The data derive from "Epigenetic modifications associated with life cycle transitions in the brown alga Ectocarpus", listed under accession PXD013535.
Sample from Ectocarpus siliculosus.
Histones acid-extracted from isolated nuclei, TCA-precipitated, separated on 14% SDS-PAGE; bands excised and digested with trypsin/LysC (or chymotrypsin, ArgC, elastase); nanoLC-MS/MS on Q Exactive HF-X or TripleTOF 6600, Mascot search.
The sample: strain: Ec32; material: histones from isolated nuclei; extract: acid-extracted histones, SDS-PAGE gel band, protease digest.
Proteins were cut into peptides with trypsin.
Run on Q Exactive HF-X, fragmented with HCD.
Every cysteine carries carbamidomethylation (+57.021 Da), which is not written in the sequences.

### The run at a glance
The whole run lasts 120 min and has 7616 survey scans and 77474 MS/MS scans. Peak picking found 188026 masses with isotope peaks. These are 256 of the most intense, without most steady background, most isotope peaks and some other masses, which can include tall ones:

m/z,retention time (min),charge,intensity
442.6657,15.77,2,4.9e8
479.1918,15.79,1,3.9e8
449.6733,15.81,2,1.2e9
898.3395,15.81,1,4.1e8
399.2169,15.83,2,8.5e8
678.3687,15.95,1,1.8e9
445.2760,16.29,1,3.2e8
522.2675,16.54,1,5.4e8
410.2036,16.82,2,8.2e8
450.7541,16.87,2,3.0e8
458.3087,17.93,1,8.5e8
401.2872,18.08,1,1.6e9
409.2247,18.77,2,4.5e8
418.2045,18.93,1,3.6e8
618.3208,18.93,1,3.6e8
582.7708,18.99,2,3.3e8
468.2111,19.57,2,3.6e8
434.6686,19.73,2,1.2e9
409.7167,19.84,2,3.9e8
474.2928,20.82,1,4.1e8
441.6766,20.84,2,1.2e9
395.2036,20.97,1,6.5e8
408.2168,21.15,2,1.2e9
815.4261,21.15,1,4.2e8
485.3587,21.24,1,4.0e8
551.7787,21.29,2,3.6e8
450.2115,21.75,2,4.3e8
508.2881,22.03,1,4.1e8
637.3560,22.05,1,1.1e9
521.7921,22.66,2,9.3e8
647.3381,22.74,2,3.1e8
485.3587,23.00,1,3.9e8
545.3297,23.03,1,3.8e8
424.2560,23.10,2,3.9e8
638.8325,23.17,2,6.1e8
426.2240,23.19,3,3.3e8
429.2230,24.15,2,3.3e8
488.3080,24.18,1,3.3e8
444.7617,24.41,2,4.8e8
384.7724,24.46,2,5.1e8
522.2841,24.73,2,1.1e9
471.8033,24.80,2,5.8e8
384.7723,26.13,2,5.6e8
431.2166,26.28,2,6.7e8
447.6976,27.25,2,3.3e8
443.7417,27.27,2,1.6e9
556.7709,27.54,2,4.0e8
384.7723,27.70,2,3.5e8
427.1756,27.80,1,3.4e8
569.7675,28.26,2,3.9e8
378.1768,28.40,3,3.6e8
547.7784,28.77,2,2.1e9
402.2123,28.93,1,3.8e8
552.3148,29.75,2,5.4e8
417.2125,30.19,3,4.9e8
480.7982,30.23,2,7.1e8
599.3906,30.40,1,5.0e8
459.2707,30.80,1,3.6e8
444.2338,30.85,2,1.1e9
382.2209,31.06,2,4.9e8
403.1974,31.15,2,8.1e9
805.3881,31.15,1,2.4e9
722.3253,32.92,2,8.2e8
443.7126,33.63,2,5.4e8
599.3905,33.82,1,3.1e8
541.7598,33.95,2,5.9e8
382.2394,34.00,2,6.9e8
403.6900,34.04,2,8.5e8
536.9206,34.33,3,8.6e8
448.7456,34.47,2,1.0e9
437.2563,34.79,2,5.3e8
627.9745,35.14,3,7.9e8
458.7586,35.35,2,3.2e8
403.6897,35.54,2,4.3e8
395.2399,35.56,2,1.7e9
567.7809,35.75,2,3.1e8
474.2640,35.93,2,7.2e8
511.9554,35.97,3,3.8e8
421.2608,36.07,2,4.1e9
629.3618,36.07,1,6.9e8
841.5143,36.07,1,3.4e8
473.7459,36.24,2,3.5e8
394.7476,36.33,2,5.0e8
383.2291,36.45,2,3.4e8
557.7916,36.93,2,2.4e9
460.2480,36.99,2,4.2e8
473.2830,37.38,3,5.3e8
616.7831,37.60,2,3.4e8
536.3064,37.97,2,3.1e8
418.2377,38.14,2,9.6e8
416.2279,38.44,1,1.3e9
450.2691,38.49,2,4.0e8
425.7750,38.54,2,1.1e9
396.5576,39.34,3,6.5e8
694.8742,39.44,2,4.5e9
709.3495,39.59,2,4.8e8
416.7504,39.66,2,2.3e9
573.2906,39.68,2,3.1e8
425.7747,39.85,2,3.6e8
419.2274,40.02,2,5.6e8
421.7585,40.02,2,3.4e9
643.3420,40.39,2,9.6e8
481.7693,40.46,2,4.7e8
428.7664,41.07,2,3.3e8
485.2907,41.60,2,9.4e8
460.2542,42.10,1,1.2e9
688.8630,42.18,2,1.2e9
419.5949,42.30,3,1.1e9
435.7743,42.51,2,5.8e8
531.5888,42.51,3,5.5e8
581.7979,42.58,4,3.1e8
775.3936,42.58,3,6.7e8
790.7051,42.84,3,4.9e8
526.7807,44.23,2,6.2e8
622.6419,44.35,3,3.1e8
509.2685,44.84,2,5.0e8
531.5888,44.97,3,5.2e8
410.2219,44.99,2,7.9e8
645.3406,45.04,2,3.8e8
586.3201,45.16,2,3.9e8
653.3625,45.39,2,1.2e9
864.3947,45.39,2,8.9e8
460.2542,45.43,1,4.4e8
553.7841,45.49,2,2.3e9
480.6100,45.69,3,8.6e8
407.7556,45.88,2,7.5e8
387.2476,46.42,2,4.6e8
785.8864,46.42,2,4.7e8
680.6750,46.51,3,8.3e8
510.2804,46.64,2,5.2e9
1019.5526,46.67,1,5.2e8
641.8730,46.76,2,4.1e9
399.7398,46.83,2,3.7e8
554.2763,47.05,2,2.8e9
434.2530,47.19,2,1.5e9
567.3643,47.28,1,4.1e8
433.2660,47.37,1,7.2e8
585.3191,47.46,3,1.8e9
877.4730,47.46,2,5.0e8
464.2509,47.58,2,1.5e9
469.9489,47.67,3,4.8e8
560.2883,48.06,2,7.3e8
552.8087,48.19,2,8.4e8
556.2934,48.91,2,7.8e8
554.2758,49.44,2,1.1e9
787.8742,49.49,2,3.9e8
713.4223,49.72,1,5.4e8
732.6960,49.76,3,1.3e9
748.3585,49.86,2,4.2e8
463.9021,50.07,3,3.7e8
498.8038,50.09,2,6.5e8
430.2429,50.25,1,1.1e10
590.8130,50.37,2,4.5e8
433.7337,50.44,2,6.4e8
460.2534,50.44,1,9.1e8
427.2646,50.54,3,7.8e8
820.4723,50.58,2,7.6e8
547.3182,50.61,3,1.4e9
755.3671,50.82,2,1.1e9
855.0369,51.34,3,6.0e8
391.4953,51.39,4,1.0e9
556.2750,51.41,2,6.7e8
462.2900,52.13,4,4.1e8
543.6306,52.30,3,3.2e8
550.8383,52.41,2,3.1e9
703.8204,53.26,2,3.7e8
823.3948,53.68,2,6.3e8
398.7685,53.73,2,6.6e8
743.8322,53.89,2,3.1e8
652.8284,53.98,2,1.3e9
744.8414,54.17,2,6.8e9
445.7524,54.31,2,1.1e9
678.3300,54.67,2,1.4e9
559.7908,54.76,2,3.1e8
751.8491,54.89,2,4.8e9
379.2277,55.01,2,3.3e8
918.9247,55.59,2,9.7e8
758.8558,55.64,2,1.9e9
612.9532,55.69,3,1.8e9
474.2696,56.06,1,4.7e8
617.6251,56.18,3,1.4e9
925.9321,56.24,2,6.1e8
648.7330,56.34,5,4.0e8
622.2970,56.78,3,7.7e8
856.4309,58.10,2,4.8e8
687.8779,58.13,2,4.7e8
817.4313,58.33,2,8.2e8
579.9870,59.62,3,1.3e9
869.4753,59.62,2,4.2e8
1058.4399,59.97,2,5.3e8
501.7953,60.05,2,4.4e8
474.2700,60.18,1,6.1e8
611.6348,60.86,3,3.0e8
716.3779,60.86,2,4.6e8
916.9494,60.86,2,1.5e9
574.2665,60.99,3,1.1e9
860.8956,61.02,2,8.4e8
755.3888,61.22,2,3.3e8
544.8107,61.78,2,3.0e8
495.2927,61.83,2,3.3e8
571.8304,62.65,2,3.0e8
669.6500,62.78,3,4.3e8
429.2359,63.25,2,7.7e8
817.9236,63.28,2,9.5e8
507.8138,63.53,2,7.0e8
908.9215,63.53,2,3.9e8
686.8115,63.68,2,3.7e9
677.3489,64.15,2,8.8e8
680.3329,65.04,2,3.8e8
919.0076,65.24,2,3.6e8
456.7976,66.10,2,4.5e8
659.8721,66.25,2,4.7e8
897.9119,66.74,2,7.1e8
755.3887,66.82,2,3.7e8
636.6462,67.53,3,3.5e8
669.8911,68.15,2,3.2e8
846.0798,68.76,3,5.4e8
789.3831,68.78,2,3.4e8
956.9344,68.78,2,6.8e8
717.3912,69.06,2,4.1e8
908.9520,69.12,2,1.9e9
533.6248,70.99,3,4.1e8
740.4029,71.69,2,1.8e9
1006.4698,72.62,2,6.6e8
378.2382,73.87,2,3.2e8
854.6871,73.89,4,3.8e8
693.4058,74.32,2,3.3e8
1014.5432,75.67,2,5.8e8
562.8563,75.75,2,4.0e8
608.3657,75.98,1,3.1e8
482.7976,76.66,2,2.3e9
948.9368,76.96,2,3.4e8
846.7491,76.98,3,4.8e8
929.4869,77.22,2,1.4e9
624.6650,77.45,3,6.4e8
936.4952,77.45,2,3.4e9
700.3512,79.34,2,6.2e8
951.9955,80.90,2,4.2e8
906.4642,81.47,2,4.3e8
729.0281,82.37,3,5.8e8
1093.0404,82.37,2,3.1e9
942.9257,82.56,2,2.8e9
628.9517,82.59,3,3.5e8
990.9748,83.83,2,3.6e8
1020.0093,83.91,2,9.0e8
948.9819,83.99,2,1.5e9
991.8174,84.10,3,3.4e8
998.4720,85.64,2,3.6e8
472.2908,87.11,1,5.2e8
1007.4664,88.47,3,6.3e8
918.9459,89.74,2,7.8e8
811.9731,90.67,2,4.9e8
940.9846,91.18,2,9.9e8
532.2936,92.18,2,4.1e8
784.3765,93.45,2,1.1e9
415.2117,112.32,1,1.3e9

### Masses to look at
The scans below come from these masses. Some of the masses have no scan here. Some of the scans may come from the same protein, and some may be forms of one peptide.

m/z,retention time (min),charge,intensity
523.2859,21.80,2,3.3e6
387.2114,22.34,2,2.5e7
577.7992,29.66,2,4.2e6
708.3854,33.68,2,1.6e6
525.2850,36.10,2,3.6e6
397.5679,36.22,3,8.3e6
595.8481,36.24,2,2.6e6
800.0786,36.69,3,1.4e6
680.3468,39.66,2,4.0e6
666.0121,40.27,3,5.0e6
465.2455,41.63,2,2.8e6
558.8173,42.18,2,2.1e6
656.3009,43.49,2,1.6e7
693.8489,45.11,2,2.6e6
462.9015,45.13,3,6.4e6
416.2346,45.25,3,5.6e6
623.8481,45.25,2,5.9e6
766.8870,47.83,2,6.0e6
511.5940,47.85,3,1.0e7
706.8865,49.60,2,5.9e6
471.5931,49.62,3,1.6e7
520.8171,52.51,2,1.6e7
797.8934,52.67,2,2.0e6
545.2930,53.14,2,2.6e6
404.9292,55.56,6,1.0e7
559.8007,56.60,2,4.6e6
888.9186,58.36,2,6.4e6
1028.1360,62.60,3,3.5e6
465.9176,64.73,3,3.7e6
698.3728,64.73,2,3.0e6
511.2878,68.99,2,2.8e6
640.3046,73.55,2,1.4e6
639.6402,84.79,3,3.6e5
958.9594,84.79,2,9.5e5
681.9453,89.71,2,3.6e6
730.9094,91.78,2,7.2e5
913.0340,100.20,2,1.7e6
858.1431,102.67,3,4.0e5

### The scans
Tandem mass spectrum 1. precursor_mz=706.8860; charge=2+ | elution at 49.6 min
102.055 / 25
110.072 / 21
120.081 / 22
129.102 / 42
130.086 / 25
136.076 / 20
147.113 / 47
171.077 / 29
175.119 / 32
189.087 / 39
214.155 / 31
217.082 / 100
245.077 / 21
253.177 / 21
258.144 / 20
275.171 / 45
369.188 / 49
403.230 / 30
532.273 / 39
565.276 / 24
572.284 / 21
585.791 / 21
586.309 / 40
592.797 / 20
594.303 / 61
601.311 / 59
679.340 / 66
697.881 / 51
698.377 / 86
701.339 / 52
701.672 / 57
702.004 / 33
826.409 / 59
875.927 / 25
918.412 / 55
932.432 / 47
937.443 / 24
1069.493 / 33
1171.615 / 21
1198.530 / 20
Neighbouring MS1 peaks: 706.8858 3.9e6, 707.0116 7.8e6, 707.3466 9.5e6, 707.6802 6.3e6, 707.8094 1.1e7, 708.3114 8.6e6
Peptide: QIHDIRDFLQK (good, 90%)
Source protein: 60S ribosomal protein L38 (Esi_0164_0030, D7FM71)
Peak labels:
  110.072 imm(H)
  120.081 imm(F)
  129.102 y1-H2O
  130.086 y1-NH3
  147.113 y1
  214.155 a2
  258.144 y2-NH3
  275.171 y2
  586.309 y9^2
  697.881 p-H2O^2
  698.377 p-NH3^2
  1171.615 y9
Probably mixed in: TDEDQFFEQGAK/2 at m/z 707.81, with b2 217.082, y4 403.230, y5 532.273, y6 679.340, y7 826.409, y9 1069.493, y10 1198.530

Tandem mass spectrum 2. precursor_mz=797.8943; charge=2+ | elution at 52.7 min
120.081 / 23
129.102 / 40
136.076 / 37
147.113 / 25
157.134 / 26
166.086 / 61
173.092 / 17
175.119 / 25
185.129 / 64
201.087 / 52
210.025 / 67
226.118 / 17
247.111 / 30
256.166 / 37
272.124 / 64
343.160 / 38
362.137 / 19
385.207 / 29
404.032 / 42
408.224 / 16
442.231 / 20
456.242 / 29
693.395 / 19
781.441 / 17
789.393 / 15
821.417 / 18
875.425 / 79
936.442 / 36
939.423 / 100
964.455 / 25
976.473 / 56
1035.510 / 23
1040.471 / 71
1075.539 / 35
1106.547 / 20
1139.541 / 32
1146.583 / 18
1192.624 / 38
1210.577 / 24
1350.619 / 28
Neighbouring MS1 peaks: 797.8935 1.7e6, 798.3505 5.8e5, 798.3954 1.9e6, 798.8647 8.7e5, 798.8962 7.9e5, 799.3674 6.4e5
Peptide: LAAEAVTPEYVEM[Oxidation]R (firm, 99%)
Source protein: Coenzyme Q-binding protein COQ10 START domain-containing protein (Esi_0087_0008, D7G841)
Peak labels:
  136.076 imm(Y)
  157.134 a2
  175.119 y1
  185.129 b2
  256.166 b3
  272.124 internal AAE
  343.160 internal AAEA
  385.207 b4
  456.242 b5
  875.425 y7-CH4SO
  939.423 y7
  976.473 y8-CH4SO
  1040.471 y8
  1075.539 y9-CH4SO
  1139.541 y9
  1146.583 y10-CH4SO
  1210.577 y10

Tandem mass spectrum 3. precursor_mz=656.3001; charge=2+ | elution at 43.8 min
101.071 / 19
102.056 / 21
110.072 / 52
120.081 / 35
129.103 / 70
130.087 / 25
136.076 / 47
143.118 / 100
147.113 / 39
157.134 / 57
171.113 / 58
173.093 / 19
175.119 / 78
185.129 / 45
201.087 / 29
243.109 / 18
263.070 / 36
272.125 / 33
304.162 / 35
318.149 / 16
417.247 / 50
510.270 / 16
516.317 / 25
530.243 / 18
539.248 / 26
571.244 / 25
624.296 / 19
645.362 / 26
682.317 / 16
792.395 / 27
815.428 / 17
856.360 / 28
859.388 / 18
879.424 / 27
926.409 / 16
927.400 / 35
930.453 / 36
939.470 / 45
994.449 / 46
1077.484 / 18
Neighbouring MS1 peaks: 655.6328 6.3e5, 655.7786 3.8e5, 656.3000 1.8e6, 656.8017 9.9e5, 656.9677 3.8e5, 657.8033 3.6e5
Peptide: GLM[Oxidation]DSM[Oxidation]EVLER (firm, 99%)
Source protein: L-type lectin-like domain-containing protein (Esi_0227_0052, D7FS50)
Peak labels:
  102.056 imm(E)
  143.118 a2
  171.113 b2
  175.119 y1
  304.162 y2
  318.149 b3
  417.247 y3
  516.317 y4
  539.248 y9-CH4SO^2
  571.244 y9^2
  645.362 y5
  792.395 y6
  815.428 y7-CH4SO
  879.424 y7
  930.453 y8-CH4SO
  994.449 y8
  1077.484 y9-CH4SO

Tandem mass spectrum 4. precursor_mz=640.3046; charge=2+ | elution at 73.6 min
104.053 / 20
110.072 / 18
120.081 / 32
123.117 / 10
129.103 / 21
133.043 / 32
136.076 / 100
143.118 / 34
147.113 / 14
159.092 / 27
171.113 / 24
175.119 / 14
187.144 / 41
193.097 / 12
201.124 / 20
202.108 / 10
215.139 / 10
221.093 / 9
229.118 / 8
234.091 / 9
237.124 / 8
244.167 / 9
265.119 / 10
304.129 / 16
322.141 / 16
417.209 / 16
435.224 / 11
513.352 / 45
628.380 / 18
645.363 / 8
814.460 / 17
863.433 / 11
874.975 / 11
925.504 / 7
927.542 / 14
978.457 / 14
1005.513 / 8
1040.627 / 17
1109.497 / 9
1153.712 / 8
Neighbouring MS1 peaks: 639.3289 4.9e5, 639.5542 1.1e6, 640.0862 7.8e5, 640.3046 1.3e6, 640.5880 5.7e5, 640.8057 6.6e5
Against scan 3, the neutral mass is about 31.99 Da lighter. Shared peaks include that scan's b2, y1 and y5.
Peptide: GLMDSMEVLER (firm, 99%)
Source protein: L-type lectin-like domain-containing protein (Esi_0227_0052, D7FS50)
Peak labels:
  104.053 imm(M)
  143.118 a2
  171.113 b2
  175.119 y1
  645.363 y5
  863.433 y7
  978.457 y8
  1109.497 y9
Probably mixed in: LGYTICTGGTENHLLLWDLRPK/4 at m/z 640.09, with y1 147.113, y2 244.167, b4 435.224, y4 513.352, y5 628.380, y6 814.460, y7 927.542, y8 1040.627, y9 1153.712

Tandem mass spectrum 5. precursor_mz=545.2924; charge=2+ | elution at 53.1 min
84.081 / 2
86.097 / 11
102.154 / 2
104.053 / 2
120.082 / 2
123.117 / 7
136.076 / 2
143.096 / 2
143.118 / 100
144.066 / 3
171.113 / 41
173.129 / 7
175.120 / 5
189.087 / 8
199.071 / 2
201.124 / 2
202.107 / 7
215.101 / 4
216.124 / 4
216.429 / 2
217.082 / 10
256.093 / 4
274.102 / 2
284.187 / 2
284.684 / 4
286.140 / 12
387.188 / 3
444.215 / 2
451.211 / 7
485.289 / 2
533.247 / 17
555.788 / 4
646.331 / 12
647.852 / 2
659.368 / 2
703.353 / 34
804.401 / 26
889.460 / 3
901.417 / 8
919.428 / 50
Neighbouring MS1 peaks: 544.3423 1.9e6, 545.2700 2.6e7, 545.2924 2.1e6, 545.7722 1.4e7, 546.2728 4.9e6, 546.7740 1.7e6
Peptide: unidentified

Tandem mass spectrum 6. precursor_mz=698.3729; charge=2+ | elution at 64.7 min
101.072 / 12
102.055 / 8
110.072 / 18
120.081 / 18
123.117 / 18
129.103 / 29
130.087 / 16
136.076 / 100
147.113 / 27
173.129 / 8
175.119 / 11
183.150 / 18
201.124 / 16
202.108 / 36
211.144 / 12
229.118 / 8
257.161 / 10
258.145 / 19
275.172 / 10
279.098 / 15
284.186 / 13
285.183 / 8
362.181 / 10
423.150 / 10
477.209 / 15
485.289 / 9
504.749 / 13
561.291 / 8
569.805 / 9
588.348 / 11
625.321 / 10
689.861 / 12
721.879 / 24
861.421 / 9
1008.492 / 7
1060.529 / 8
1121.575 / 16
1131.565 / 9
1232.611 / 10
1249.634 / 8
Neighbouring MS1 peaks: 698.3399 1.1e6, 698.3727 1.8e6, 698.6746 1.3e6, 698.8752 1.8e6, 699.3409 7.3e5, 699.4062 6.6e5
Peptide: [Gln->pyro-Glu]-QIHDIRDFLQK (firm, 99%)
Source protein: 60S ribosomal protein L38 (Esi_0164_0030, D7FM71)
Peak labels:
  101.072 imm(Q)
  110.072 imm(H)
  120.081 imm(F)
  129.103 y1-H2O
  130.087 y1-NH3
  147.113 y1
  257.161 y2-H2O
  258.145 y2-NH3
  275.172 y2
  362.181 b3
  477.209 b4
  504.749 b8^2
  561.291 b9^2
  625.321 b10^2
  689.861 p-NH3^2
  861.421 b7
  1008.492 b8
  1121.575 b9
  1232.611 b10-NH3
  1249.634 b10

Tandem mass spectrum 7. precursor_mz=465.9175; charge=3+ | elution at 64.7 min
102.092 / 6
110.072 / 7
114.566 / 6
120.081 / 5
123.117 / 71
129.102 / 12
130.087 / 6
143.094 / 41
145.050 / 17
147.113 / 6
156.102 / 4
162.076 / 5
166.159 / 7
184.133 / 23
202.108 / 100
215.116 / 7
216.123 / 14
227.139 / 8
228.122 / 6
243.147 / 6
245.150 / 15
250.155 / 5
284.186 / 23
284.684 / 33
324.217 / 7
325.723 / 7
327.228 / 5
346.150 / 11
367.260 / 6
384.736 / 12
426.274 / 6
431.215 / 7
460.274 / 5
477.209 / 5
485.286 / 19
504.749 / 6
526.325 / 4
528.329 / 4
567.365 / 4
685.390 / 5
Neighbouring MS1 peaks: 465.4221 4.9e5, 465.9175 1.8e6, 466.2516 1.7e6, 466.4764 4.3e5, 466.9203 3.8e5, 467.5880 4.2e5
Same neutral mass as scan 6, in a different charge state and at about the same time. Recurring here: that scan's b4, b8^2 and y1.
Peptide: [Gln->pyro-Glu]-QIHDIRDFLQK (good, 90%)
Source protein: 60S ribosomal protein L38 (Esi_0164_0030, D7FM71)
Peak labels:
  110.072 imm(H)
  120.081 imm(F)
  129.102 y1-H2O
  130.087 y1-NH3
  147.113 y1
  431.215 b7^2
  460.274 y7^2
  477.209 b4
  504.749 b8^2

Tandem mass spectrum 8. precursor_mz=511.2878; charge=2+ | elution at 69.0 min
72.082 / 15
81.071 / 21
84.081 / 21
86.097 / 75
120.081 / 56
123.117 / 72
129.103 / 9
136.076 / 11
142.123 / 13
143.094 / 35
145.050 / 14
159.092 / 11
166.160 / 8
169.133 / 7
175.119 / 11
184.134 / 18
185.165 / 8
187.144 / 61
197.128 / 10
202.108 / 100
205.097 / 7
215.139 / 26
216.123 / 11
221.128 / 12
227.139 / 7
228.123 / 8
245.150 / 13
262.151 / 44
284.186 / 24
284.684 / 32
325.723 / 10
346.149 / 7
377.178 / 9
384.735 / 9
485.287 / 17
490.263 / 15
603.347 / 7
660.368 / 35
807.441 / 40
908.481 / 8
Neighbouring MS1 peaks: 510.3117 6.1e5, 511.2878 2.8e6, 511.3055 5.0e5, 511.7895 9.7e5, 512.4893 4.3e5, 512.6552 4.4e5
Peptide: LTFGLLDSR (firm, 99%)
Source protein: Coenzyme Q-binding protein COQ10 START domain-containing protein (Esi_0087_0008, D7G841)
Peak labels:
  86.097 imm(L/I)
  120.081 imm(F)
  175.119 y1
  187.144 a2
  197.128 b2-H2O
  205.097 internal FG
  215.139 b2
  262.151 y2
  377.178 y3
  490.263 y4
  603.347 y5
  660.368 y6
  807.441 y7
  908.481 y8

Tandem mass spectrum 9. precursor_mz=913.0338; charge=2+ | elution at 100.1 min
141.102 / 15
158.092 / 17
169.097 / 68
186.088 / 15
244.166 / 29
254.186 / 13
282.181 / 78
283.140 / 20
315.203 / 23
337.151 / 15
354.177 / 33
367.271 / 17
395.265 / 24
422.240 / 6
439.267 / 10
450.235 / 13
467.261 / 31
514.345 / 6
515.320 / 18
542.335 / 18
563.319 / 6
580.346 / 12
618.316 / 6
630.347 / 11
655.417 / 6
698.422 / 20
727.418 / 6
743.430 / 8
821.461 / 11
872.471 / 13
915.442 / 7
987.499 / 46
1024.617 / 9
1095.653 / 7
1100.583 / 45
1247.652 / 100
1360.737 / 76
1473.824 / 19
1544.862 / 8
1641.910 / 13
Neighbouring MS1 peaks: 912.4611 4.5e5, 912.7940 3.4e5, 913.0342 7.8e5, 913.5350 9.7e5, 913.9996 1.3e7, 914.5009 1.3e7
Peptide: GFGILELAGGLVPQGGLVK (tentative, 60%)
Source protein: Glutathione S-transferase (GST, D8LH91), if the peptide is right
Peak labels:
  698.422 y7
  1024.617 y11
  1095.653 y12

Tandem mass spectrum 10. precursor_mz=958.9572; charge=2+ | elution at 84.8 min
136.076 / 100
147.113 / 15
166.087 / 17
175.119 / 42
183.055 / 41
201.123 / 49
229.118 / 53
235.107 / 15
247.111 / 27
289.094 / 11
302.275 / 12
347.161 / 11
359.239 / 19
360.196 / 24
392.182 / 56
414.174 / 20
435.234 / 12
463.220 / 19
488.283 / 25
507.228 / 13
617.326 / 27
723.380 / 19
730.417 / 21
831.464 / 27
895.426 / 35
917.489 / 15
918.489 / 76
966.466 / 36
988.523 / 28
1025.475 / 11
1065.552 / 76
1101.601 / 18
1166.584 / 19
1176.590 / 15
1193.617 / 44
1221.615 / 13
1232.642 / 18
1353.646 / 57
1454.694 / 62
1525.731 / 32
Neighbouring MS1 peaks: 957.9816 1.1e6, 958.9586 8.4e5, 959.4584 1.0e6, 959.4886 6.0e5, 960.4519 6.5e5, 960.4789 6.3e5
Peptide: DLYATCQFSTLEEAIR (firm, 99%)
Source protein: HTH La-type RNA-binding domain-containing protein (Esi_0260_0032, D7FTW6)
Peak labels:
  136.076 imm(Y)
  175.119 y1
  201.123 a2
  229.118 b2
  235.107 internal YA
  289.094 internal CQ
  359.239 y3
  392.182 b3
  463.220 b4
  488.283 y4
  617.326 y5
  831.464 y7
  918.489 y8
  1065.552 y9
  1176.590 y10-NH3
  1193.617 y10
  1353.646 y11
  1454.694 y12
  1525.731 y13

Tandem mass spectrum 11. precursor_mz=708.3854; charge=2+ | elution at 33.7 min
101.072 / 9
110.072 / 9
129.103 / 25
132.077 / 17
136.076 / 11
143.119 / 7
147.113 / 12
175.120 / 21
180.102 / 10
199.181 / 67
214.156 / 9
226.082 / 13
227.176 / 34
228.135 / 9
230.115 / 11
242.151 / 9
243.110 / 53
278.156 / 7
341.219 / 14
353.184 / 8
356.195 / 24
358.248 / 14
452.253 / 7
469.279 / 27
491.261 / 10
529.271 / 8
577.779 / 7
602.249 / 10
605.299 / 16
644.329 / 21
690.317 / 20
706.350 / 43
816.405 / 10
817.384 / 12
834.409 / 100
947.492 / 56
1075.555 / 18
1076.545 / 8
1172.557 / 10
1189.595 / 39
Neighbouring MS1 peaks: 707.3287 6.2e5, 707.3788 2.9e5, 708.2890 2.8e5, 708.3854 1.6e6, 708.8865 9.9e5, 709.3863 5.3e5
Peptide: IINQIQTNTNTR (firm, 99%)
Source protein: K Homology domain-containing protein (Esi_0164_0056, D7FM83)
Peak labels:
  101.072 imm(Q)
  175.120 y1
  199.181 a2
  214.156 internal QI-CO
  227.176 b2
  228.135 internal IN
  230.115 internal QT
  242.151 internal QI
  243.110 internal NQ
  341.219 b3
  356.195 internal INQ
  452.253 b4-NH3
  469.279 b4
  491.261 y4
  529.271 y9-H2O^2
  605.299 y5
  706.350 y6
  816.405 y7-H2O
  817.384 y7-NH3
  834.409 y7
  947.492 y8
  1075.555 y9
  1189.595 y10

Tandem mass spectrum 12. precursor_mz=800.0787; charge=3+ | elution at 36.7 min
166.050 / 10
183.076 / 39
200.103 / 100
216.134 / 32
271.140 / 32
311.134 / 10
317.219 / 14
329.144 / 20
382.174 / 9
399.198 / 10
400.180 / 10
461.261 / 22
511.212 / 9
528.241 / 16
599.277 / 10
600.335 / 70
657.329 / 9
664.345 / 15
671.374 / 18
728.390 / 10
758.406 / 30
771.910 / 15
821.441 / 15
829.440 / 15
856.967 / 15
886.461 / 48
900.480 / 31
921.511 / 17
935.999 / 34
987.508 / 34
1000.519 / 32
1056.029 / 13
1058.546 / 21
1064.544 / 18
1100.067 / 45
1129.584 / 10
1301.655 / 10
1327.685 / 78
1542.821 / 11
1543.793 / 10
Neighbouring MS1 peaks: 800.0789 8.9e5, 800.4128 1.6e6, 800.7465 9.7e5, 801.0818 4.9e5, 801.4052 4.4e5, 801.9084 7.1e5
Peptide: AQAQEASAVSKPTAATGASAPGEGLK (firm, 99%)
Source protein: Uncharacterized protein (Esi_0387_0008, D7FZT6)
Peak labels:
  183.076 b2-NH3
  200.103 b2
  216.134 internal SK
  271.140 b3
  311.134 internal AQE-H2O
  317.219 y3
  329.144 internal AQE
  382.174 b4-NH3
  399.198 b4
  400.180 internal AQEA
  511.212 b5-NH3
  528.241 b5
  599.277 b6
  600.335 y6
  664.345 y15^2
  671.374 y7
  728.390 y16^2
  758.406 y8
  771.910 y17^2
  821.441 y18^2
  829.440 y9
  856.967 y19^2
  886.461 y10
  900.480 y20^2
  935.999 y21^2
  987.508 y11
  1000.519 y22^2
  1056.029 y23-NH3^2
  1058.546 y12
  1064.544 y23^2
  1100.067 y24^2
  1129.584 y13
  1327.685 y15
  1542.821 y17

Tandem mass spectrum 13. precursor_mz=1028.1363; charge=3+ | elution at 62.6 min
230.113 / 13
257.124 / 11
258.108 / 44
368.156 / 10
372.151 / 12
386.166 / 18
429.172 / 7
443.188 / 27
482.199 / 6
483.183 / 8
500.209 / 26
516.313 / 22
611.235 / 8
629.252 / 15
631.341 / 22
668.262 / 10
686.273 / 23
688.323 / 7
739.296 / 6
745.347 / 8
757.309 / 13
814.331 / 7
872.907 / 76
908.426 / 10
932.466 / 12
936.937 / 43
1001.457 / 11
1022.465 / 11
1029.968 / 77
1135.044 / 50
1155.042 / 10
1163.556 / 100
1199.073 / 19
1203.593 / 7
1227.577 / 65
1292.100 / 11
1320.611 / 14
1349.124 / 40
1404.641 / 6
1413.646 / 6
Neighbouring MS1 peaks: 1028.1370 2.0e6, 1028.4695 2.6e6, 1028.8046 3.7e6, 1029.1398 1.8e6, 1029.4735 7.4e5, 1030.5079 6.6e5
Peptide: [Acetyl]-SGAQGGEGAGPIGEGAPSANGDRDSVDDVIER (firm, 99%)
Source protein: Uncharacterized protein (Esi_0058_0063, D7G4T2)
Peak labels:
  230.113 a3
  257.124 internal GAQ
  258.108 b3
  368.156 b4-H2O
  372.151 internal QGGE
  386.166 b4
  443.188 b5
  482.199 b6-H2O
  483.183 b6-NH3
  500.209 b6
  516.313 y4
  611.235 b7-H2O
  629.252 b7
  631.341 y5
  668.262 b8-H2O
  686.273 b8
  688.323 y12^2
  739.296 b9-H2O
  745.347 y13^2
  757.309 b9
  814.331 b10
  872.907 y16^2
  908.426 y17^2
  932.466 y8
  936.937 y18^2
  1001.457 y19^2
  1022.465 p-NH3^3
  1029.968 y20^2
  1135.044 y22^2
  1155.042 y23-NH3^2
  1163.556 y23^2
  1199.073 y24^2
  1203.593 y10
  1227.577 y25^2
  1292.100 y26^2
  1320.611 y27^2
  1349.124 y28^2
  1404.641 y29-NH3^2

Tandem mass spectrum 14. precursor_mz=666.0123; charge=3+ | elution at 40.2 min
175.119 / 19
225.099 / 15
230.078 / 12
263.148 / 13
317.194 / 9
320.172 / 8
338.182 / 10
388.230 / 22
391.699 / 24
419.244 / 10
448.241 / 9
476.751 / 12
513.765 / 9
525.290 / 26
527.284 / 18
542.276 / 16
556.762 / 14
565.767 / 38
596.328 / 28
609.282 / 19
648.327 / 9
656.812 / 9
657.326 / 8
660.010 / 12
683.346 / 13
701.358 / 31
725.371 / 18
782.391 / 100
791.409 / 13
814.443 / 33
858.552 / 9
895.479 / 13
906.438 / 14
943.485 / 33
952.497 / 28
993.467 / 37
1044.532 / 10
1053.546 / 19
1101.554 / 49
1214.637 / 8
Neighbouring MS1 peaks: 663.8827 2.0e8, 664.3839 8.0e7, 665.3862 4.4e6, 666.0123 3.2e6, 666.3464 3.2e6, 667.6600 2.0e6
Peptide: RQLESSLETGIGEAHAAAR (firm, 99%)
Source protein: L-type lectin-like domain-containing protein (Esi_0227_0052, D7FS50)
Peak labels:
  175.119 y1
  263.148 y5^2
  317.194 y3
  388.230 y4
  391.699 y8^2
  448.241 y9^2
  476.751 y10^2
  513.765 b9-H2O^2
  525.290 y5
  542.276 b10-H2O^2
  596.328 y6
  660.010 p-H2O^3
  683.346 b6-H2O
  701.358 b6
  725.371 y7
  782.391 y8
  814.443 b7
  895.479 y9
  943.485 b8
  952.497 y10
  1044.532 b9
  1053.546 y11
  1101.554 b10
  1214.637 b11
Probably mixed in: ISHSDSVADMIR/2 at m/z 665.82, with b3 338.182, y3 419.244, y7 791.409, y8 906.438, y9 993.467

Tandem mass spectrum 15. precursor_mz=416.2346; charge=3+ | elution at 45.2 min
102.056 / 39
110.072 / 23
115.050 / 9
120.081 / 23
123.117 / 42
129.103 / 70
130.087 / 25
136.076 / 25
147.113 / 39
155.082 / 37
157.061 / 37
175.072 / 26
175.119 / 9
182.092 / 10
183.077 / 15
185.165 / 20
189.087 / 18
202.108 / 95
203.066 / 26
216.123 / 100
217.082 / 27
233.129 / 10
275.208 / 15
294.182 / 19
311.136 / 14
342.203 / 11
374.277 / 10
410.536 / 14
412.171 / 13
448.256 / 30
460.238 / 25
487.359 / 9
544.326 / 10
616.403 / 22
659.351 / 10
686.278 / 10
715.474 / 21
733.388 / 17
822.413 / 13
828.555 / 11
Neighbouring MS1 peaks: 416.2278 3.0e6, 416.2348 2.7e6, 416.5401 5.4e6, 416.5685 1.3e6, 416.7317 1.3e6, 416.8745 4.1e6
Peptide: SDSEIVELVKK (firm, 99%)
Source protein: Uncharacterized protein (Esi_0387_0008, D7FZT6)
Peak labels:
  102.056 imm(E)
  129.103 y1-H2O
  130.087 y1-NH3
  147.113 y1
  175.072 a2
  203.066 b2
  275.208 y2
  342.203 internal EIV
  374.277 y3
  487.359 y4
  616.403 y5
  715.474 y6
  828.555 y7

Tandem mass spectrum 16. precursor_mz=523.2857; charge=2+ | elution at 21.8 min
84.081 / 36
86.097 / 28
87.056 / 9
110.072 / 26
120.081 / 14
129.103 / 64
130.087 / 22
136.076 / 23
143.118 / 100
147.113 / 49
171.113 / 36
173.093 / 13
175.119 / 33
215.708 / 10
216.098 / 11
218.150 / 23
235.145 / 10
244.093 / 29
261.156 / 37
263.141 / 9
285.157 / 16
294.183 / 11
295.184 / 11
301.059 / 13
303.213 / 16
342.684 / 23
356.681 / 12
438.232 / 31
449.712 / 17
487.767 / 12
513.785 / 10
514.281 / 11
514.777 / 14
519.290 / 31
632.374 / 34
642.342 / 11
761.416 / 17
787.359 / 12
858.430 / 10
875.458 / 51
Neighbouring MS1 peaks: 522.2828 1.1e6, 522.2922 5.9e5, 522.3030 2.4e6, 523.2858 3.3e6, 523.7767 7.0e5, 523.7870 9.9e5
Peptide: AVNELTDRK (firm, 99%)
Source protein: HTH La-type RNA-binding domain-containing protein (Esi_0260_0032, D7FTW6)
Peak labels:
  84.081 imm(K-NH3)
  86.097 imm(L/I)
  87.056 imm(N)
  129.103 y1-H2O
  130.087 y1-NH3
  143.118 a2
  147.113 y1
  171.113 b2
  216.098 internal NE-CO
  244.093 internal NE
  285.157 b3
  303.213 y2
  438.232 y7^2
  487.767 y8^2
  514.281 p-H2O^2
  514.777 p-NH3^2
  519.290 y4
  632.374 y5
  761.416 y6
  858.430 y7-NH3
  875.458 y7

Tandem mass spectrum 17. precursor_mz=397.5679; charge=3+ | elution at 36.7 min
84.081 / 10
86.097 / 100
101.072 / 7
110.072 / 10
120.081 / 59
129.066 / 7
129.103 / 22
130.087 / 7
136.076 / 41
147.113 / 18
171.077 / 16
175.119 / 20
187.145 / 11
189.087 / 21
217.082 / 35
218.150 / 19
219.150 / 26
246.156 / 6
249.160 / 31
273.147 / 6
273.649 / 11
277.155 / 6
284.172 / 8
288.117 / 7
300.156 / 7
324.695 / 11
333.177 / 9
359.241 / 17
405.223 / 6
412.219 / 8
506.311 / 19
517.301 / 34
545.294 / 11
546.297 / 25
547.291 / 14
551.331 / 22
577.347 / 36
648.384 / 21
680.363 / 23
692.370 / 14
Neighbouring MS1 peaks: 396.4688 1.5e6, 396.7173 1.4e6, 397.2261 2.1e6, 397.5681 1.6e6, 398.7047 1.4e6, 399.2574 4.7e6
Peptide: LTQSLPPGLHK (good, 90%)
Source protein: 60S ribosomal protein L38 (Esi_0164_0030, D7FM71)
Peak labels:
  84.081 imm(K-NH3)
  86.097 imm(L/I)
  101.072 imm(Q)
  110.072 imm(H)
  129.103 y1-H2O
  130.087 y1-NH3
  147.113 y1
  187.145 a2
  284.172 y2
  324.695 y6^2
  405.223 internal PGLH
  412.219 b4-H2O
  551.331 y5
  648.384 y6
Probably mixed in: TDAFLAR/2 at m/z 397.21, with y1 175.119, b2 217.082, y2 246.156, b3 288.117, y3 359.241, y4 506.311, y5 577.347, y6 692.370

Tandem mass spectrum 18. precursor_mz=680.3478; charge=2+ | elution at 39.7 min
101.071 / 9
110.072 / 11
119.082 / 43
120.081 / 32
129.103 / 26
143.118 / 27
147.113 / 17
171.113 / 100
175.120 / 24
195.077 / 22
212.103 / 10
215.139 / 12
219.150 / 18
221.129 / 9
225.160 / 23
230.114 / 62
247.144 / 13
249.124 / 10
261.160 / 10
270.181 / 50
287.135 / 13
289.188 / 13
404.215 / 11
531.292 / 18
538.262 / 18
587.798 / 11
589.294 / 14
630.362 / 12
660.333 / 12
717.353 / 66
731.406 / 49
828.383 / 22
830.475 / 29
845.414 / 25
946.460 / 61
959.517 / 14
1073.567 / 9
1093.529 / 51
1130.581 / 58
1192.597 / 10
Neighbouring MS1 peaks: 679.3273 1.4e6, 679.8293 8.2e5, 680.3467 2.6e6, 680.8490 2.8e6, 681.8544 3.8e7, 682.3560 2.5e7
Peptide: TQGNEVTVNIER (firm, 99%)
Source protein: Coenzyme Q-binding protein COQ10 START domain-containing protein (Esi_0087_0008, D7G841)
Peak labels:
  101.071 imm(Q)
  175.120 y1
  212.103 b2-H2O
  230.114 b2
  287.135 b3
  531.292 y4
  630.362 y5
  731.406 y6
  830.475 y7
  959.517 y8
  1073.567 y9
  1130.581 y10

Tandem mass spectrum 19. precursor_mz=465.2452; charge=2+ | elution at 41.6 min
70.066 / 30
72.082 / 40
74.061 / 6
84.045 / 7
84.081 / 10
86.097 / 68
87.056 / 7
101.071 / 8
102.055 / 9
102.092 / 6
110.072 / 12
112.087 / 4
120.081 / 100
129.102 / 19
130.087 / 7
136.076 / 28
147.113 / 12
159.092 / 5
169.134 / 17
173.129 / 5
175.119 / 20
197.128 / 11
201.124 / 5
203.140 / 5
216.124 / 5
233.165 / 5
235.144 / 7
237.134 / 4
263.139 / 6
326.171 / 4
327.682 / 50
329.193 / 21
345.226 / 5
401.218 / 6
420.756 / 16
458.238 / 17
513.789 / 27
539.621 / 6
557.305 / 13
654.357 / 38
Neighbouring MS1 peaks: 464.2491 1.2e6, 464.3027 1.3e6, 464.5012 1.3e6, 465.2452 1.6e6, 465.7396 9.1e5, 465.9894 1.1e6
Peptide: GAFPVEPGR (firm, 99%)
Source protein: Glutathione S-transferase (GST, D8LH91)
Peak labels:
  70.066 imm(P)
  72.082 imm(V)
  84.045 imm(E-H2O)
  101.071 a2
  102.055 imm(E)
  112.087 imm(R-NH3)
  120.081 imm(F)
  169.134 internal PV-CO
  175.119 y1
  197.128 internal PV
  326.171 internal PVE
  327.682 y6^2
  329.193 y3
  401.218 y7^2
  458.238 y4
  557.305 y5
  654.357 y6

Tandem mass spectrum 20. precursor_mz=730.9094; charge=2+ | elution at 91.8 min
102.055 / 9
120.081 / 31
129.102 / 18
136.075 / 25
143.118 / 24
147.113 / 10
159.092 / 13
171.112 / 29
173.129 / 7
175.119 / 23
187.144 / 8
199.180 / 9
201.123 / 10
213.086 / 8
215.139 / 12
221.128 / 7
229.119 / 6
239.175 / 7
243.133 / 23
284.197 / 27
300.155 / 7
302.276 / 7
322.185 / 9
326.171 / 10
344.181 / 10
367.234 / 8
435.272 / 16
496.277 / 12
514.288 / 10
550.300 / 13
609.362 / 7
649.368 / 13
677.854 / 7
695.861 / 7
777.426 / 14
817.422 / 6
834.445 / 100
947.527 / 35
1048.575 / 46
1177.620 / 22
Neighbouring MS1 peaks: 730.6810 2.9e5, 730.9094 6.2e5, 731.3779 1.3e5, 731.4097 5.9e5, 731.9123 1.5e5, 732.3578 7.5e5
Peptide: GLLETIGQVDIFR (firm, 99%)
Source protein: RNA-binding region-containing protein (RNP-1) (Esi_0082_0079, D8LTD9)
Peak labels:
  102.055 imm(E)
  120.081 imm(F)
  143.118 a2
  171.112 b2
  175.119 y1
  187.144 internal TI-CO
  201.123 internal DI-CO
  215.139 internal TI
  229.119 internal DI
  243.133 internal LE
  284.197 b3
  322.185 y2
  326.171 internal LET-H2O
  344.181 internal LET
  435.272 y3
  496.277 b5-H2O
  514.288 b5
  550.300 y4
  609.362 b6-H2O
  649.368 y5
  777.426 y6
  817.422 y7-NH3
  834.445 y7
  947.527 y8
  1048.575 y9
  1177.620 y10

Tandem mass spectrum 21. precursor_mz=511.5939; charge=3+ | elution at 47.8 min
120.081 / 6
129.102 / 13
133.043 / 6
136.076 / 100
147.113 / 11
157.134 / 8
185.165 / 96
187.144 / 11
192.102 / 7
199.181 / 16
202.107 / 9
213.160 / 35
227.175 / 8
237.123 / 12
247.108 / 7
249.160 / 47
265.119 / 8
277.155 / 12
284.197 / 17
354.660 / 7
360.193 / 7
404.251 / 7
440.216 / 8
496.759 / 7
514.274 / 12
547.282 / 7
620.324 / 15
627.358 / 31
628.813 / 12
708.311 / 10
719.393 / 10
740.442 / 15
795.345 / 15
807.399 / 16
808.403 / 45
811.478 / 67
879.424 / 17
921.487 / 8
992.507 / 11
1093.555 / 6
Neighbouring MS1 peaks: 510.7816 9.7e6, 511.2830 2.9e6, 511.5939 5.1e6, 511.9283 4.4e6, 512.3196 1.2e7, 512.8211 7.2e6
Peptide: YLYTLCVTDKEK (firm, 99%)
Source protein: 60S ribosomal protein L38 (Esi_0164_0030, D7FM71)
Peak labels:
  129.102 y1-H2O
  133.043 imm(C(cam))
  136.076 imm(Y)
  147.113 y1
  249.160 a2
  277.155 b2
  404.251 y3
  440.216 b3
  496.759 y8^2
  547.282 y9^2
  620.324 y5
  628.813 y10^2
  719.393 y6
  879.424 y7
  992.507 y8
  1093.555 y9
Probably mixed in: LVAIIQNPR/2 at m/z 512.32, with b2 213.160, b3 284.197, y4 514.274, y5 627.358, y6 740.442, y7 811.478

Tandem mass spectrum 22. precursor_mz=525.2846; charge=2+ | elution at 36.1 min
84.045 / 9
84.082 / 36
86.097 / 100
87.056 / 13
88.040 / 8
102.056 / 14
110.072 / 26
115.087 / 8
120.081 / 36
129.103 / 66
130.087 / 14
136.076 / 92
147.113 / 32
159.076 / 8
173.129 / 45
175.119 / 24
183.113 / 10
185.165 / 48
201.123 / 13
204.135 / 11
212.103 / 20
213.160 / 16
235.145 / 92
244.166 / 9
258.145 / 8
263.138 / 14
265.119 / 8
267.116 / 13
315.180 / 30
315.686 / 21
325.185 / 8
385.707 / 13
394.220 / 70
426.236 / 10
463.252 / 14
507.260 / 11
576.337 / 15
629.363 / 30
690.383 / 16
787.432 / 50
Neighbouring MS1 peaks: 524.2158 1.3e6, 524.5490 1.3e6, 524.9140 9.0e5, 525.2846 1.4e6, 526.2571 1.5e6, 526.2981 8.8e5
Peptide: YVPNLTQSK (firm, 99%)
Source protein: Coenzyme Q-binding protein COQ10 START domain-containing protein (Esi_0087_0008, D7G841)
Peak labels:
  84.045 imm(Q-NH3)
  84.082 imm(K-NH3)
  86.097 imm(L/I)
  87.056 imm(N)
  129.103 y1-H2O
  130.087 y1-NH3
  136.076 imm(Y)
  147.113 y1
  212.103 internal PN
  235.145 a2
  263.138 b2
  325.185 internal PNL
  385.707 y7-NH3^2
  394.220 y7^2
  426.236 internal PNLT
  463.252 y4
  576.337 y5
  690.383 y6
  787.432 y7

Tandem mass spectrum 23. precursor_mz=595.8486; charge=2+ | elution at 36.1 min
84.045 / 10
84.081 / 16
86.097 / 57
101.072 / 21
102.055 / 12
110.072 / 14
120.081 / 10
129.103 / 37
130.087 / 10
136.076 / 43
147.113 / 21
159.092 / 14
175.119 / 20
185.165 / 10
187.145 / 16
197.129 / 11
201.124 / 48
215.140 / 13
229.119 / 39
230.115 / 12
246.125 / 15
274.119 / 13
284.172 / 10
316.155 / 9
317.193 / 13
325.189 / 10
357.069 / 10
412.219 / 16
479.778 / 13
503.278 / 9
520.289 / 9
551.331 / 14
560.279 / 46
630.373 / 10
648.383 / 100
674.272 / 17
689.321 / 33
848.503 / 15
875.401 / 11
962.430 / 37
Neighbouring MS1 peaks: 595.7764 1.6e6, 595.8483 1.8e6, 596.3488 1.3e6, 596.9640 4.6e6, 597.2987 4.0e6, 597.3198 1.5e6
The same neutral mass as scan 17, at another charge. The peaks in common include that scan's y1, y2, y5 and y6.
Peptide: LTQSLPPGLHK (firm, 99%)
Source protein: 60S ribosomal protein L38 (Esi_0164_0030, D7FM71)
Peak labels:
  84.045 imm(Q-NH3)
  84.081 imm(K-NH3)
  86.097 imm(L/I)
  101.072 imm(Q)
  110.072 imm(H)
  129.103 y1-H2O
  130.087 y1-NH3
  147.113 y1
  187.145 a2
  197.129 b2-H2O
  215.140 b2
  284.172 y2
  325.189 b3-H2O
  412.219 b4-H2O
  479.778 y9-H2O^2
  551.331 y5
  648.383 y6
  848.503 y8

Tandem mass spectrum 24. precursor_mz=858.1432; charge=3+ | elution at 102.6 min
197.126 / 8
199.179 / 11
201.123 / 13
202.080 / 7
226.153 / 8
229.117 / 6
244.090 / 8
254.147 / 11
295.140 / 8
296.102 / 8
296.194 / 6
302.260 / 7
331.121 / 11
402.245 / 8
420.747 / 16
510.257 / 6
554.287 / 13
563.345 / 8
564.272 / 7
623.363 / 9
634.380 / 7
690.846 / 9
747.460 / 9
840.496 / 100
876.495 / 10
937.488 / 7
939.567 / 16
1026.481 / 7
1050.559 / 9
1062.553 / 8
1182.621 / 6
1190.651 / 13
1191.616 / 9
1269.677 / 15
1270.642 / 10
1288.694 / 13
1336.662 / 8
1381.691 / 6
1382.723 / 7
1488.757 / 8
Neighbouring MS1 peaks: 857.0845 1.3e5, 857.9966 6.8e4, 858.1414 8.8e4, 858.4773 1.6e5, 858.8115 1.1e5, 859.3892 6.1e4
Peptide: GPVPVLALEWQISNEVPNNLAALK (good, 90%)
Source protein: Coenzyme Q-binding protein COQ10 START domain-containing protein (Esi_0087_0008, D7G841)
Peak labels:
  197.126 internal PV
  201.123 internal IS
  202.080 internal SN
  226.153 a3
  229.117 internal EV
  244.090 internal NE
  254.147 b3
  296.194 internal VPV
  331.121 internal SNE
  420.747 y8^2
  563.345 b6
  634.380 b7
  747.460 b8
  840.496 y8
  939.567 y9
  1182.621 y11
  1190.651 b11
  1269.677 y12

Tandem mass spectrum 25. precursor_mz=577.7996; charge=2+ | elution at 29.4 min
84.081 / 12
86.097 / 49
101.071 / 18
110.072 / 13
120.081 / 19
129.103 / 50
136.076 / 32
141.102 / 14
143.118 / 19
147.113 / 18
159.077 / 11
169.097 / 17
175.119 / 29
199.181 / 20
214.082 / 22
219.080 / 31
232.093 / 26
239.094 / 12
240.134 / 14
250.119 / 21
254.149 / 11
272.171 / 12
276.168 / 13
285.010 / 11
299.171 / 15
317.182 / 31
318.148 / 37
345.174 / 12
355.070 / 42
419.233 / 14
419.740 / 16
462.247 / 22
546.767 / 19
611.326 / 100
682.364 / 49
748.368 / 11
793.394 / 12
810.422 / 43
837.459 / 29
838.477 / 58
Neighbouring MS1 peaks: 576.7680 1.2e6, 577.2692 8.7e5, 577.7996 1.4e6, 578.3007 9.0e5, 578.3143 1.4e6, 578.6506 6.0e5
Peptide: SSGIQAPAGPNR (good, 90%)
Source protein: HTH La-type RNA-binding domain-containing protein (Esi_0260_0032, D7FTW6)
Peak labels:
  86.097 imm(L/I)
  101.071 imm(Q)
  175.119 y1
  214.082 b3-H2O
  232.093 b3
  240.134 internal APA
  299.171 internal GIQ
  317.182 a4
  345.174 b4
  611.326 y6
  682.364 y7
  793.394 y8-NH3
  810.422 y8

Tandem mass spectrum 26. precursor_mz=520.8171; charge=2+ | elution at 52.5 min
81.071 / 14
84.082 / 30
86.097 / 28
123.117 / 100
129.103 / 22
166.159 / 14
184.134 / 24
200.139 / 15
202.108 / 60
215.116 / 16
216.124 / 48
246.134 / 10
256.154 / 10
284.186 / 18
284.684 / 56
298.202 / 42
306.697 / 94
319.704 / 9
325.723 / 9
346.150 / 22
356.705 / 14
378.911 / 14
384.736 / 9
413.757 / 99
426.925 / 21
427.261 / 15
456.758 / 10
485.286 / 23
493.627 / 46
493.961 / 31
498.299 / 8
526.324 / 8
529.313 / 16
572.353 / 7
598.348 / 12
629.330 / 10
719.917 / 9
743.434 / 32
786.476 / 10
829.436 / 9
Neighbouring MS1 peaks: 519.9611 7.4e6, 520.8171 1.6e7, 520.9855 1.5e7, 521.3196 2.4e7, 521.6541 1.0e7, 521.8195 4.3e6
Peptide: no confident match

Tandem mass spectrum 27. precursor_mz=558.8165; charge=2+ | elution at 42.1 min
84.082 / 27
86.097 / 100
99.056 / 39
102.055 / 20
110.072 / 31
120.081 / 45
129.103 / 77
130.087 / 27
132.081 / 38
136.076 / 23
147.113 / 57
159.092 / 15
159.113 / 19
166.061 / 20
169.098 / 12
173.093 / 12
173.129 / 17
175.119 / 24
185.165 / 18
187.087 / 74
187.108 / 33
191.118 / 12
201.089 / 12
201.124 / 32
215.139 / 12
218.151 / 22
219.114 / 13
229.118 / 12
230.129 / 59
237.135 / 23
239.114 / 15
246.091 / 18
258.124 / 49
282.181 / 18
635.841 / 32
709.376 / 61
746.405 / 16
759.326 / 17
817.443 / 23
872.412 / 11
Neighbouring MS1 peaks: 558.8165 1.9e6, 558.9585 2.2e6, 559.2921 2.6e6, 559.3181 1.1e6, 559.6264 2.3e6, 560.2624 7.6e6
Peptide: VSLANGVTVEK (good, 90%)
Source protein: HTH La-type RNA-binding domain-containing protein (Esi_0260_0032, D7FTW6)
Peak labels:
  84.082 imm(K-NH3)
  86.097 imm(L/I)
  102.055 imm(E)
  129.103 y1-H2O
  130.087 y1-NH3
  147.113 y1
  159.113 a2
  169.098 b2-H2O
  187.108 b2
  282.181 b3-H2O
  746.405 y7
  817.443 y8

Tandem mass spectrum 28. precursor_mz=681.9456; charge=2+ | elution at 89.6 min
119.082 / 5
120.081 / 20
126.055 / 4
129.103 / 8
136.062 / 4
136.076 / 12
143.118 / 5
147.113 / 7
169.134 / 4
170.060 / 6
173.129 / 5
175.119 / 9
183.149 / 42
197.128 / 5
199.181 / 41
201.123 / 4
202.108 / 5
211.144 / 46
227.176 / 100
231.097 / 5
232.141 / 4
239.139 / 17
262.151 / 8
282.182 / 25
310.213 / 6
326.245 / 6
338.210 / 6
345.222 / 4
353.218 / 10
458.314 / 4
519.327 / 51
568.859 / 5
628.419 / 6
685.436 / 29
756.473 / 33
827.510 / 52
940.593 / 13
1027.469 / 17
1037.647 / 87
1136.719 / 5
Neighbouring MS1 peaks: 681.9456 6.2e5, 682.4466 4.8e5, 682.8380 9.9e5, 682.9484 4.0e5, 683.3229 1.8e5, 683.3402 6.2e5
Peptide: LLVPLAAGGLIIGR (firm, 99%)
Source protein: K Homology domain-containing protein (Esi_0164_0056, D7FM83)
Peak labels:
  169.134 internal VP-CO
  175.119 y1
  183.149 internal PL-CO
  197.128 internal VP
  199.181 a2
  211.144 internal PL
  227.176 b2
  232.141 y2
  282.182 internal PLA
  310.213 internal LVP
  326.245 b3
  345.222 y3
  353.218 internal PLAA
  458.314 y4
  519.327 y11^2
  568.859 y12^2
  628.419 y6
  685.436 y7
  756.473 y8
  827.510 y9
  940.593 y10
  1037.647 y11
  1136.719 y12

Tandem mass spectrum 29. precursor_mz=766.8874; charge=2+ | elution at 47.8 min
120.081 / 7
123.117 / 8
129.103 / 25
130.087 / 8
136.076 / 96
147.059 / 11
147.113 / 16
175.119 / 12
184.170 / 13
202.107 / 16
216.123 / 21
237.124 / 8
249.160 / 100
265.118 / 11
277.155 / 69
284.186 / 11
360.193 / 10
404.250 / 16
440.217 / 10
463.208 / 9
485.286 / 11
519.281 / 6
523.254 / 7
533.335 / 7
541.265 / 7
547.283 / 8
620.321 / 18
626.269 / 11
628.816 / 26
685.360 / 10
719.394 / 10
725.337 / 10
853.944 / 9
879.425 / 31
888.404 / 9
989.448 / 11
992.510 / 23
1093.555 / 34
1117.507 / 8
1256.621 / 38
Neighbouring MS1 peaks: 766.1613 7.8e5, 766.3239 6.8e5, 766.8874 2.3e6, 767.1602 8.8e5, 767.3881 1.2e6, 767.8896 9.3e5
The same neutral mass as scan 21, at another charge and at about the same time. Shared peaks include that scan's y3, y5, y6, y7, y8, y9, y9^2 and y10^2.
Peptide: YLYTLCVTDKEK (firm, 99%)
Source protein: 60S ribosomal protein L38 (Esi_0164_0030, D7FM71)
Peak labels:
  129.103 y1-H2O
  130.087 y1-NH3
  136.076 imm(Y)
  147.113 y1
  237.124 internal YT-CO
  249.160 a2
  265.118 internal YT
  277.155 b2
  404.250 y3
  440.217 b3
  519.281 y4
  523.254 b4-H2O
  541.265 b4
  547.283 y9^2
  620.321 y5
  628.816 y10^2
  685.360 y11^2
  719.394 y6
  879.425 y7
  992.510 y8
  1093.555 y9
  1256.621 y10

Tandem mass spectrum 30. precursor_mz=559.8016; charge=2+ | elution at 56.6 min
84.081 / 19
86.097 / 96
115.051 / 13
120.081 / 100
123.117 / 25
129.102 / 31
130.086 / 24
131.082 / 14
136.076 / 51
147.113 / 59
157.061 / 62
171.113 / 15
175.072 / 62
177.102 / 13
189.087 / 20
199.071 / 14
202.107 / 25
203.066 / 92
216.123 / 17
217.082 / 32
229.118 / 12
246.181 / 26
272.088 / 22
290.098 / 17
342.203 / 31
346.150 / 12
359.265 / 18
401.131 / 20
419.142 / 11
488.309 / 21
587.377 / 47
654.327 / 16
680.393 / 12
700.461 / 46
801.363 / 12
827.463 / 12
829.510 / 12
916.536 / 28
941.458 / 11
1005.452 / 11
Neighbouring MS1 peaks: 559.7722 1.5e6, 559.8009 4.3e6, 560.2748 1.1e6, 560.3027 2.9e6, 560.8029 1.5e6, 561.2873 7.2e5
Compared with scan 15, this peptide measures about 128.09 Da lighter. The peaks in common include that scan's b2 and y1. Moved by the same mass: scan 15's y3 to 246.181 (y2 here), y4 to 359.265 (y3 here), y5 to 488.309 (y4 here), y6 to 587.377 (y5 here), y7 to 700.461 (y6 here).
Peptide: SDSEIVELVK (firm, 99%)
Source protein: Uncharacterized protein (Esi_0387_0008, D7FZT6)
Peak labels:
  84.081 imm(K-NH3)
  86.097 imm(L/I)
  129.102 y1-H2O
  130.086 y1-NH3
  147.113 y1
  175.072 a2
  189.087 internal SE-CO
  199.071 internal SE-H2O
  203.066 b2
  217.082 internal SE
  229.118 internal VE
  246.181 y2
  272.088 b3-H2O
  290.098 b3
  342.203 internal EIV
  359.265 y3
  401.131 b4-H2O
  419.142 b4
  488.309 y4
  587.377 y5
  700.461 y6
  829.510 y7
  916.536 y8

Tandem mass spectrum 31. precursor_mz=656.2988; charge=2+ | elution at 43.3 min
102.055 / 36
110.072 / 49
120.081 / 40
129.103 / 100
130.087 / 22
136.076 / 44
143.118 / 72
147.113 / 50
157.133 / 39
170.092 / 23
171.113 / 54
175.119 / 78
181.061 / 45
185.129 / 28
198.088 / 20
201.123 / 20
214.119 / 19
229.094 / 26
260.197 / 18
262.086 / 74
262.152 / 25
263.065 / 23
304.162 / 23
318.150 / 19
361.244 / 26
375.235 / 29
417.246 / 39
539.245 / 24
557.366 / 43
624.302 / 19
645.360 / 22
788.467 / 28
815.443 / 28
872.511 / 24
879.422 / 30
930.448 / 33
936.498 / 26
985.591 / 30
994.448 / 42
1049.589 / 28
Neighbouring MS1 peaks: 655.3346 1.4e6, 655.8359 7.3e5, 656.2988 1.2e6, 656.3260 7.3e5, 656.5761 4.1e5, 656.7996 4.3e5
Same precursor as scan 3 and at about the same time. Shared peaks include that scan's b2, b3, y1, y2, y3, y5, y7 and y8.
Peptide: GLM[Oxidation]DSM[Oxidation]EVLER (firm, 99%)
Source protein: L-type lectin-like domain-containing protein (Esi_0227_0052, D7FS50)
Peak labels:
  102.055 imm(E)
  143.118 a2
  171.113 b2
  175.119 y1
  304.162 y2
  318.150 b3
  417.246 y3
  624.302 p-CH4SO^2
  645.360 y5
  879.422 y7
  930.448 y8-CH4SO
  994.448 y8

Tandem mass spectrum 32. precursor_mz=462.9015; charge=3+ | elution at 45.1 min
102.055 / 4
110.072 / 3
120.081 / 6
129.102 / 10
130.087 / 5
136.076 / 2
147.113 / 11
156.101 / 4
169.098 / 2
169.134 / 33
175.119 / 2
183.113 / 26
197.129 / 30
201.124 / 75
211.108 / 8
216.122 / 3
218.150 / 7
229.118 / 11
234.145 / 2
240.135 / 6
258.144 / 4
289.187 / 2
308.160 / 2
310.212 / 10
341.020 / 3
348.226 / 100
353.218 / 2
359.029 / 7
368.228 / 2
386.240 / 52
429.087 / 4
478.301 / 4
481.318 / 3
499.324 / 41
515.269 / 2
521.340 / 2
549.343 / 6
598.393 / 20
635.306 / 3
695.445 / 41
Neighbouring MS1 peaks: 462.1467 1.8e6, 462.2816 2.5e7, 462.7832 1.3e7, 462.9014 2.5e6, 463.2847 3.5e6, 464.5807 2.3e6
Peptide: VEEHVQELFEK (good, 90%)
Source protein: L-type lectin-like domain-containing protein (Esi_0227_0052, D7FS50)
Peak labels:
  102.055 imm(E)
  110.072 imm(H)
  120.081 imm(F)
  129.102 y1-H2O
  130.087 y1-NH3
  147.113 y1
  201.124 a2
  211.108 b2-H2O
  229.118 b2
  258.144 y2-H2O
  515.269 y8^2
  635.306 y10-H2O^2
Probably mixed in: EVPVLPAAK/2 at m/z 462.28, with y2 218.150, y3 289.187, y4 386.240, y5 499.324, y6 598.393, y7 695.445

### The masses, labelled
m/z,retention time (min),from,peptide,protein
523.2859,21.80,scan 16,AVNELTDRK,HTH La-type RNA-binding domain-containing protein (D7FTW6)
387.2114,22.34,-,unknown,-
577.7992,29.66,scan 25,SSGIQAPAGPNR,HTH La-type RNA-binding domain-containing protein (D7FTW6)
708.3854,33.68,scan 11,IINQIQTNTNTR,K Homology domain-containing protein (D7FM83)
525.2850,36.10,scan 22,YVPNLTQSK,Coenzyme Q-binding protein COQ10 START domain-containing protein (D7G841)
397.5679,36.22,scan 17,LTQSLPPGLHK,60S ribosomal protein L38 (D7FM71)
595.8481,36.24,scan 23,LTQSLPPGLHK,60S ribosomal protein L38 (D7FM71)
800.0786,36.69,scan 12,AQAQEASAVSKPTAATGASAPGEGLK,Uncharacterized protein (D7FZT6)
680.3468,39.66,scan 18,TQGNEVTVNIER,Coenzyme Q-binding protein COQ10 START domain-containing protein (D7G841)
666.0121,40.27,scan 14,RQLESSLETGIGEAHAAAR,L-type lectin-like domain-containing protein (D7FS50)
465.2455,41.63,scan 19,GAFPVEPGR,GST
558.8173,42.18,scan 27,VSLANGVTVEK,HTH La-type RNA-binding domain-containing protein (D7FTW6)
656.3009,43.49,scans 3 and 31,GLM[Oxidation]DSM[Oxidation]EVLER,L-type lectin-like domain-containing protein (D7FS50)
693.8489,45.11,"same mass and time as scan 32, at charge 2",VEEHVQELFEK,L-type lectin-like domain-containing protein (D7FS50)
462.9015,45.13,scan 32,VEEHVQELFEK,L-type lectin-like domain-containing protein (D7FS50)
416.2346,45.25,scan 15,SDSEIVELVKK,Uncharacterized protein (D7FZT6)
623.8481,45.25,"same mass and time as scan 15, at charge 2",SDSEIVELVKK,Uncharacterized protein (D7FZT6)
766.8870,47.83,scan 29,YLYTLCVTDKEK,60S ribosomal protein L38 (D7FM71)
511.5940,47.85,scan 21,YLYTLCVTDKEK,60S ribosomal protein L38 (D7FM71)
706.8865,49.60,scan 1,QIHDIRDFLQK,60S ribosomal protein L38 (D7FM71)
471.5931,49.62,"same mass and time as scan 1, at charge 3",QIHDIRDFLQK,60S ribosomal protein L38 (D7FM71)
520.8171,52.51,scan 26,unknown,-
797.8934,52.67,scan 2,LAAEAVTPEYVEM[Oxidation]R,Coenzyme Q-binding protein COQ10 START domain-containing protein (D7G841)
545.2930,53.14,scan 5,unknown,-
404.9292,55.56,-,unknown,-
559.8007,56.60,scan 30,SDSEIVELVK,Uncharacterized protein (D7FZT6)
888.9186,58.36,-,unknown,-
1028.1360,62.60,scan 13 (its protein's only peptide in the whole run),[Acetyl]-SGAQGGEGAGPIGEGAPSANGDRDSVDDVIER,Uncharacterized protein (D7G4T2) (rests on one peptide)
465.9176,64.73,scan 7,[Gln->pyro-Glu]-QIHDIRDFLQK,60S ribosomal protein L38 (D7FM71)
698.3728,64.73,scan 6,[Gln->pyro-Glu]-QIHDIRDFLQK,60S ribosomal protein L38 (D7FM71)
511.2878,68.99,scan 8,LTFGLLDSR,Coenzyme Q-binding protein COQ10 START domain-containing protein (D7G841)
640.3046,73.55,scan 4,GLMDSMEVLER,L-type lectin-like domain-containing protein (D7FS50)
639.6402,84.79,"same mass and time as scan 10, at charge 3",DLYATCQFSTLEEAIR,HTH La-type RNA-binding domain-containing protein (D7FTW6)
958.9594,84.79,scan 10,DLYATCQFSTLEEAIR,HTH La-type RNA-binding domain-containing protein (D7FTW6)
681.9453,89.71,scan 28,LLVPLAAGGLIIGR,K Homology domain-containing protein (D7FM83)
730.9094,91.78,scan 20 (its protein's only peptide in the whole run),GLLETIGQVDIFR,RNA-binding region-containing protein (RNP-1) (D8LTD9) (rests on one peptide)
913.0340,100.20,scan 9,GFGILELAGGLVPQGGLVK (uncertain),"GST, if the peptide is right"
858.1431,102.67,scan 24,GPVPVLALEWQISNEVPNNLAALK,Coenzyme Q-binding protein COQ10 START domain-containing protein (D7G841)

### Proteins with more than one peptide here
- Scans 1, 6, 7, 17, 21, 23 and 29: 3 peptides of 60S ribosomal protein L38 (Esi_0164_0030, D7FM71). These scans cover residues 4-14, 43-54 and 58-68 of its 72 residues.
- Scans 2, 8, 18, 22 and 24: 5 peptides of Coenzyme Q-binding protein COQ10 START domain-containing protein (Esi_0087_0008, D7G841). These scans cover residues 9-20, 54-62, 110-118 and 161-198 of its 271 residues.
- Scans 3, 4, 14, 31 and 32: 3 peptides of L-type lectin-like domain-containing protein (Esi_0227_0052, D7FS50). These scans cover residues 351-361, 368-378 and 389-407 of its 440 residues.
- Scans 10, 16, 25 and 27: 4 peptides of HTH La-type RNA-binding domain-containing protein (Esi_0260_0032, D7FTW6). These scans cover residues 233-269 and 277-287 of its 525 residues.
- Scans 11 and 28: 2 peptides of K Homology domain-containing protein (Esi_0164_0056, D7FM83). These scans cover residues 143-154 and 238-251 of its 308 residues.
- Scans 12, 15 and 30: 3 peptides of Uncharacterized protein (Esi_0387_0008, D7FZT6). These scans cover residues 30-40 and 518-543 of its 1081 residues.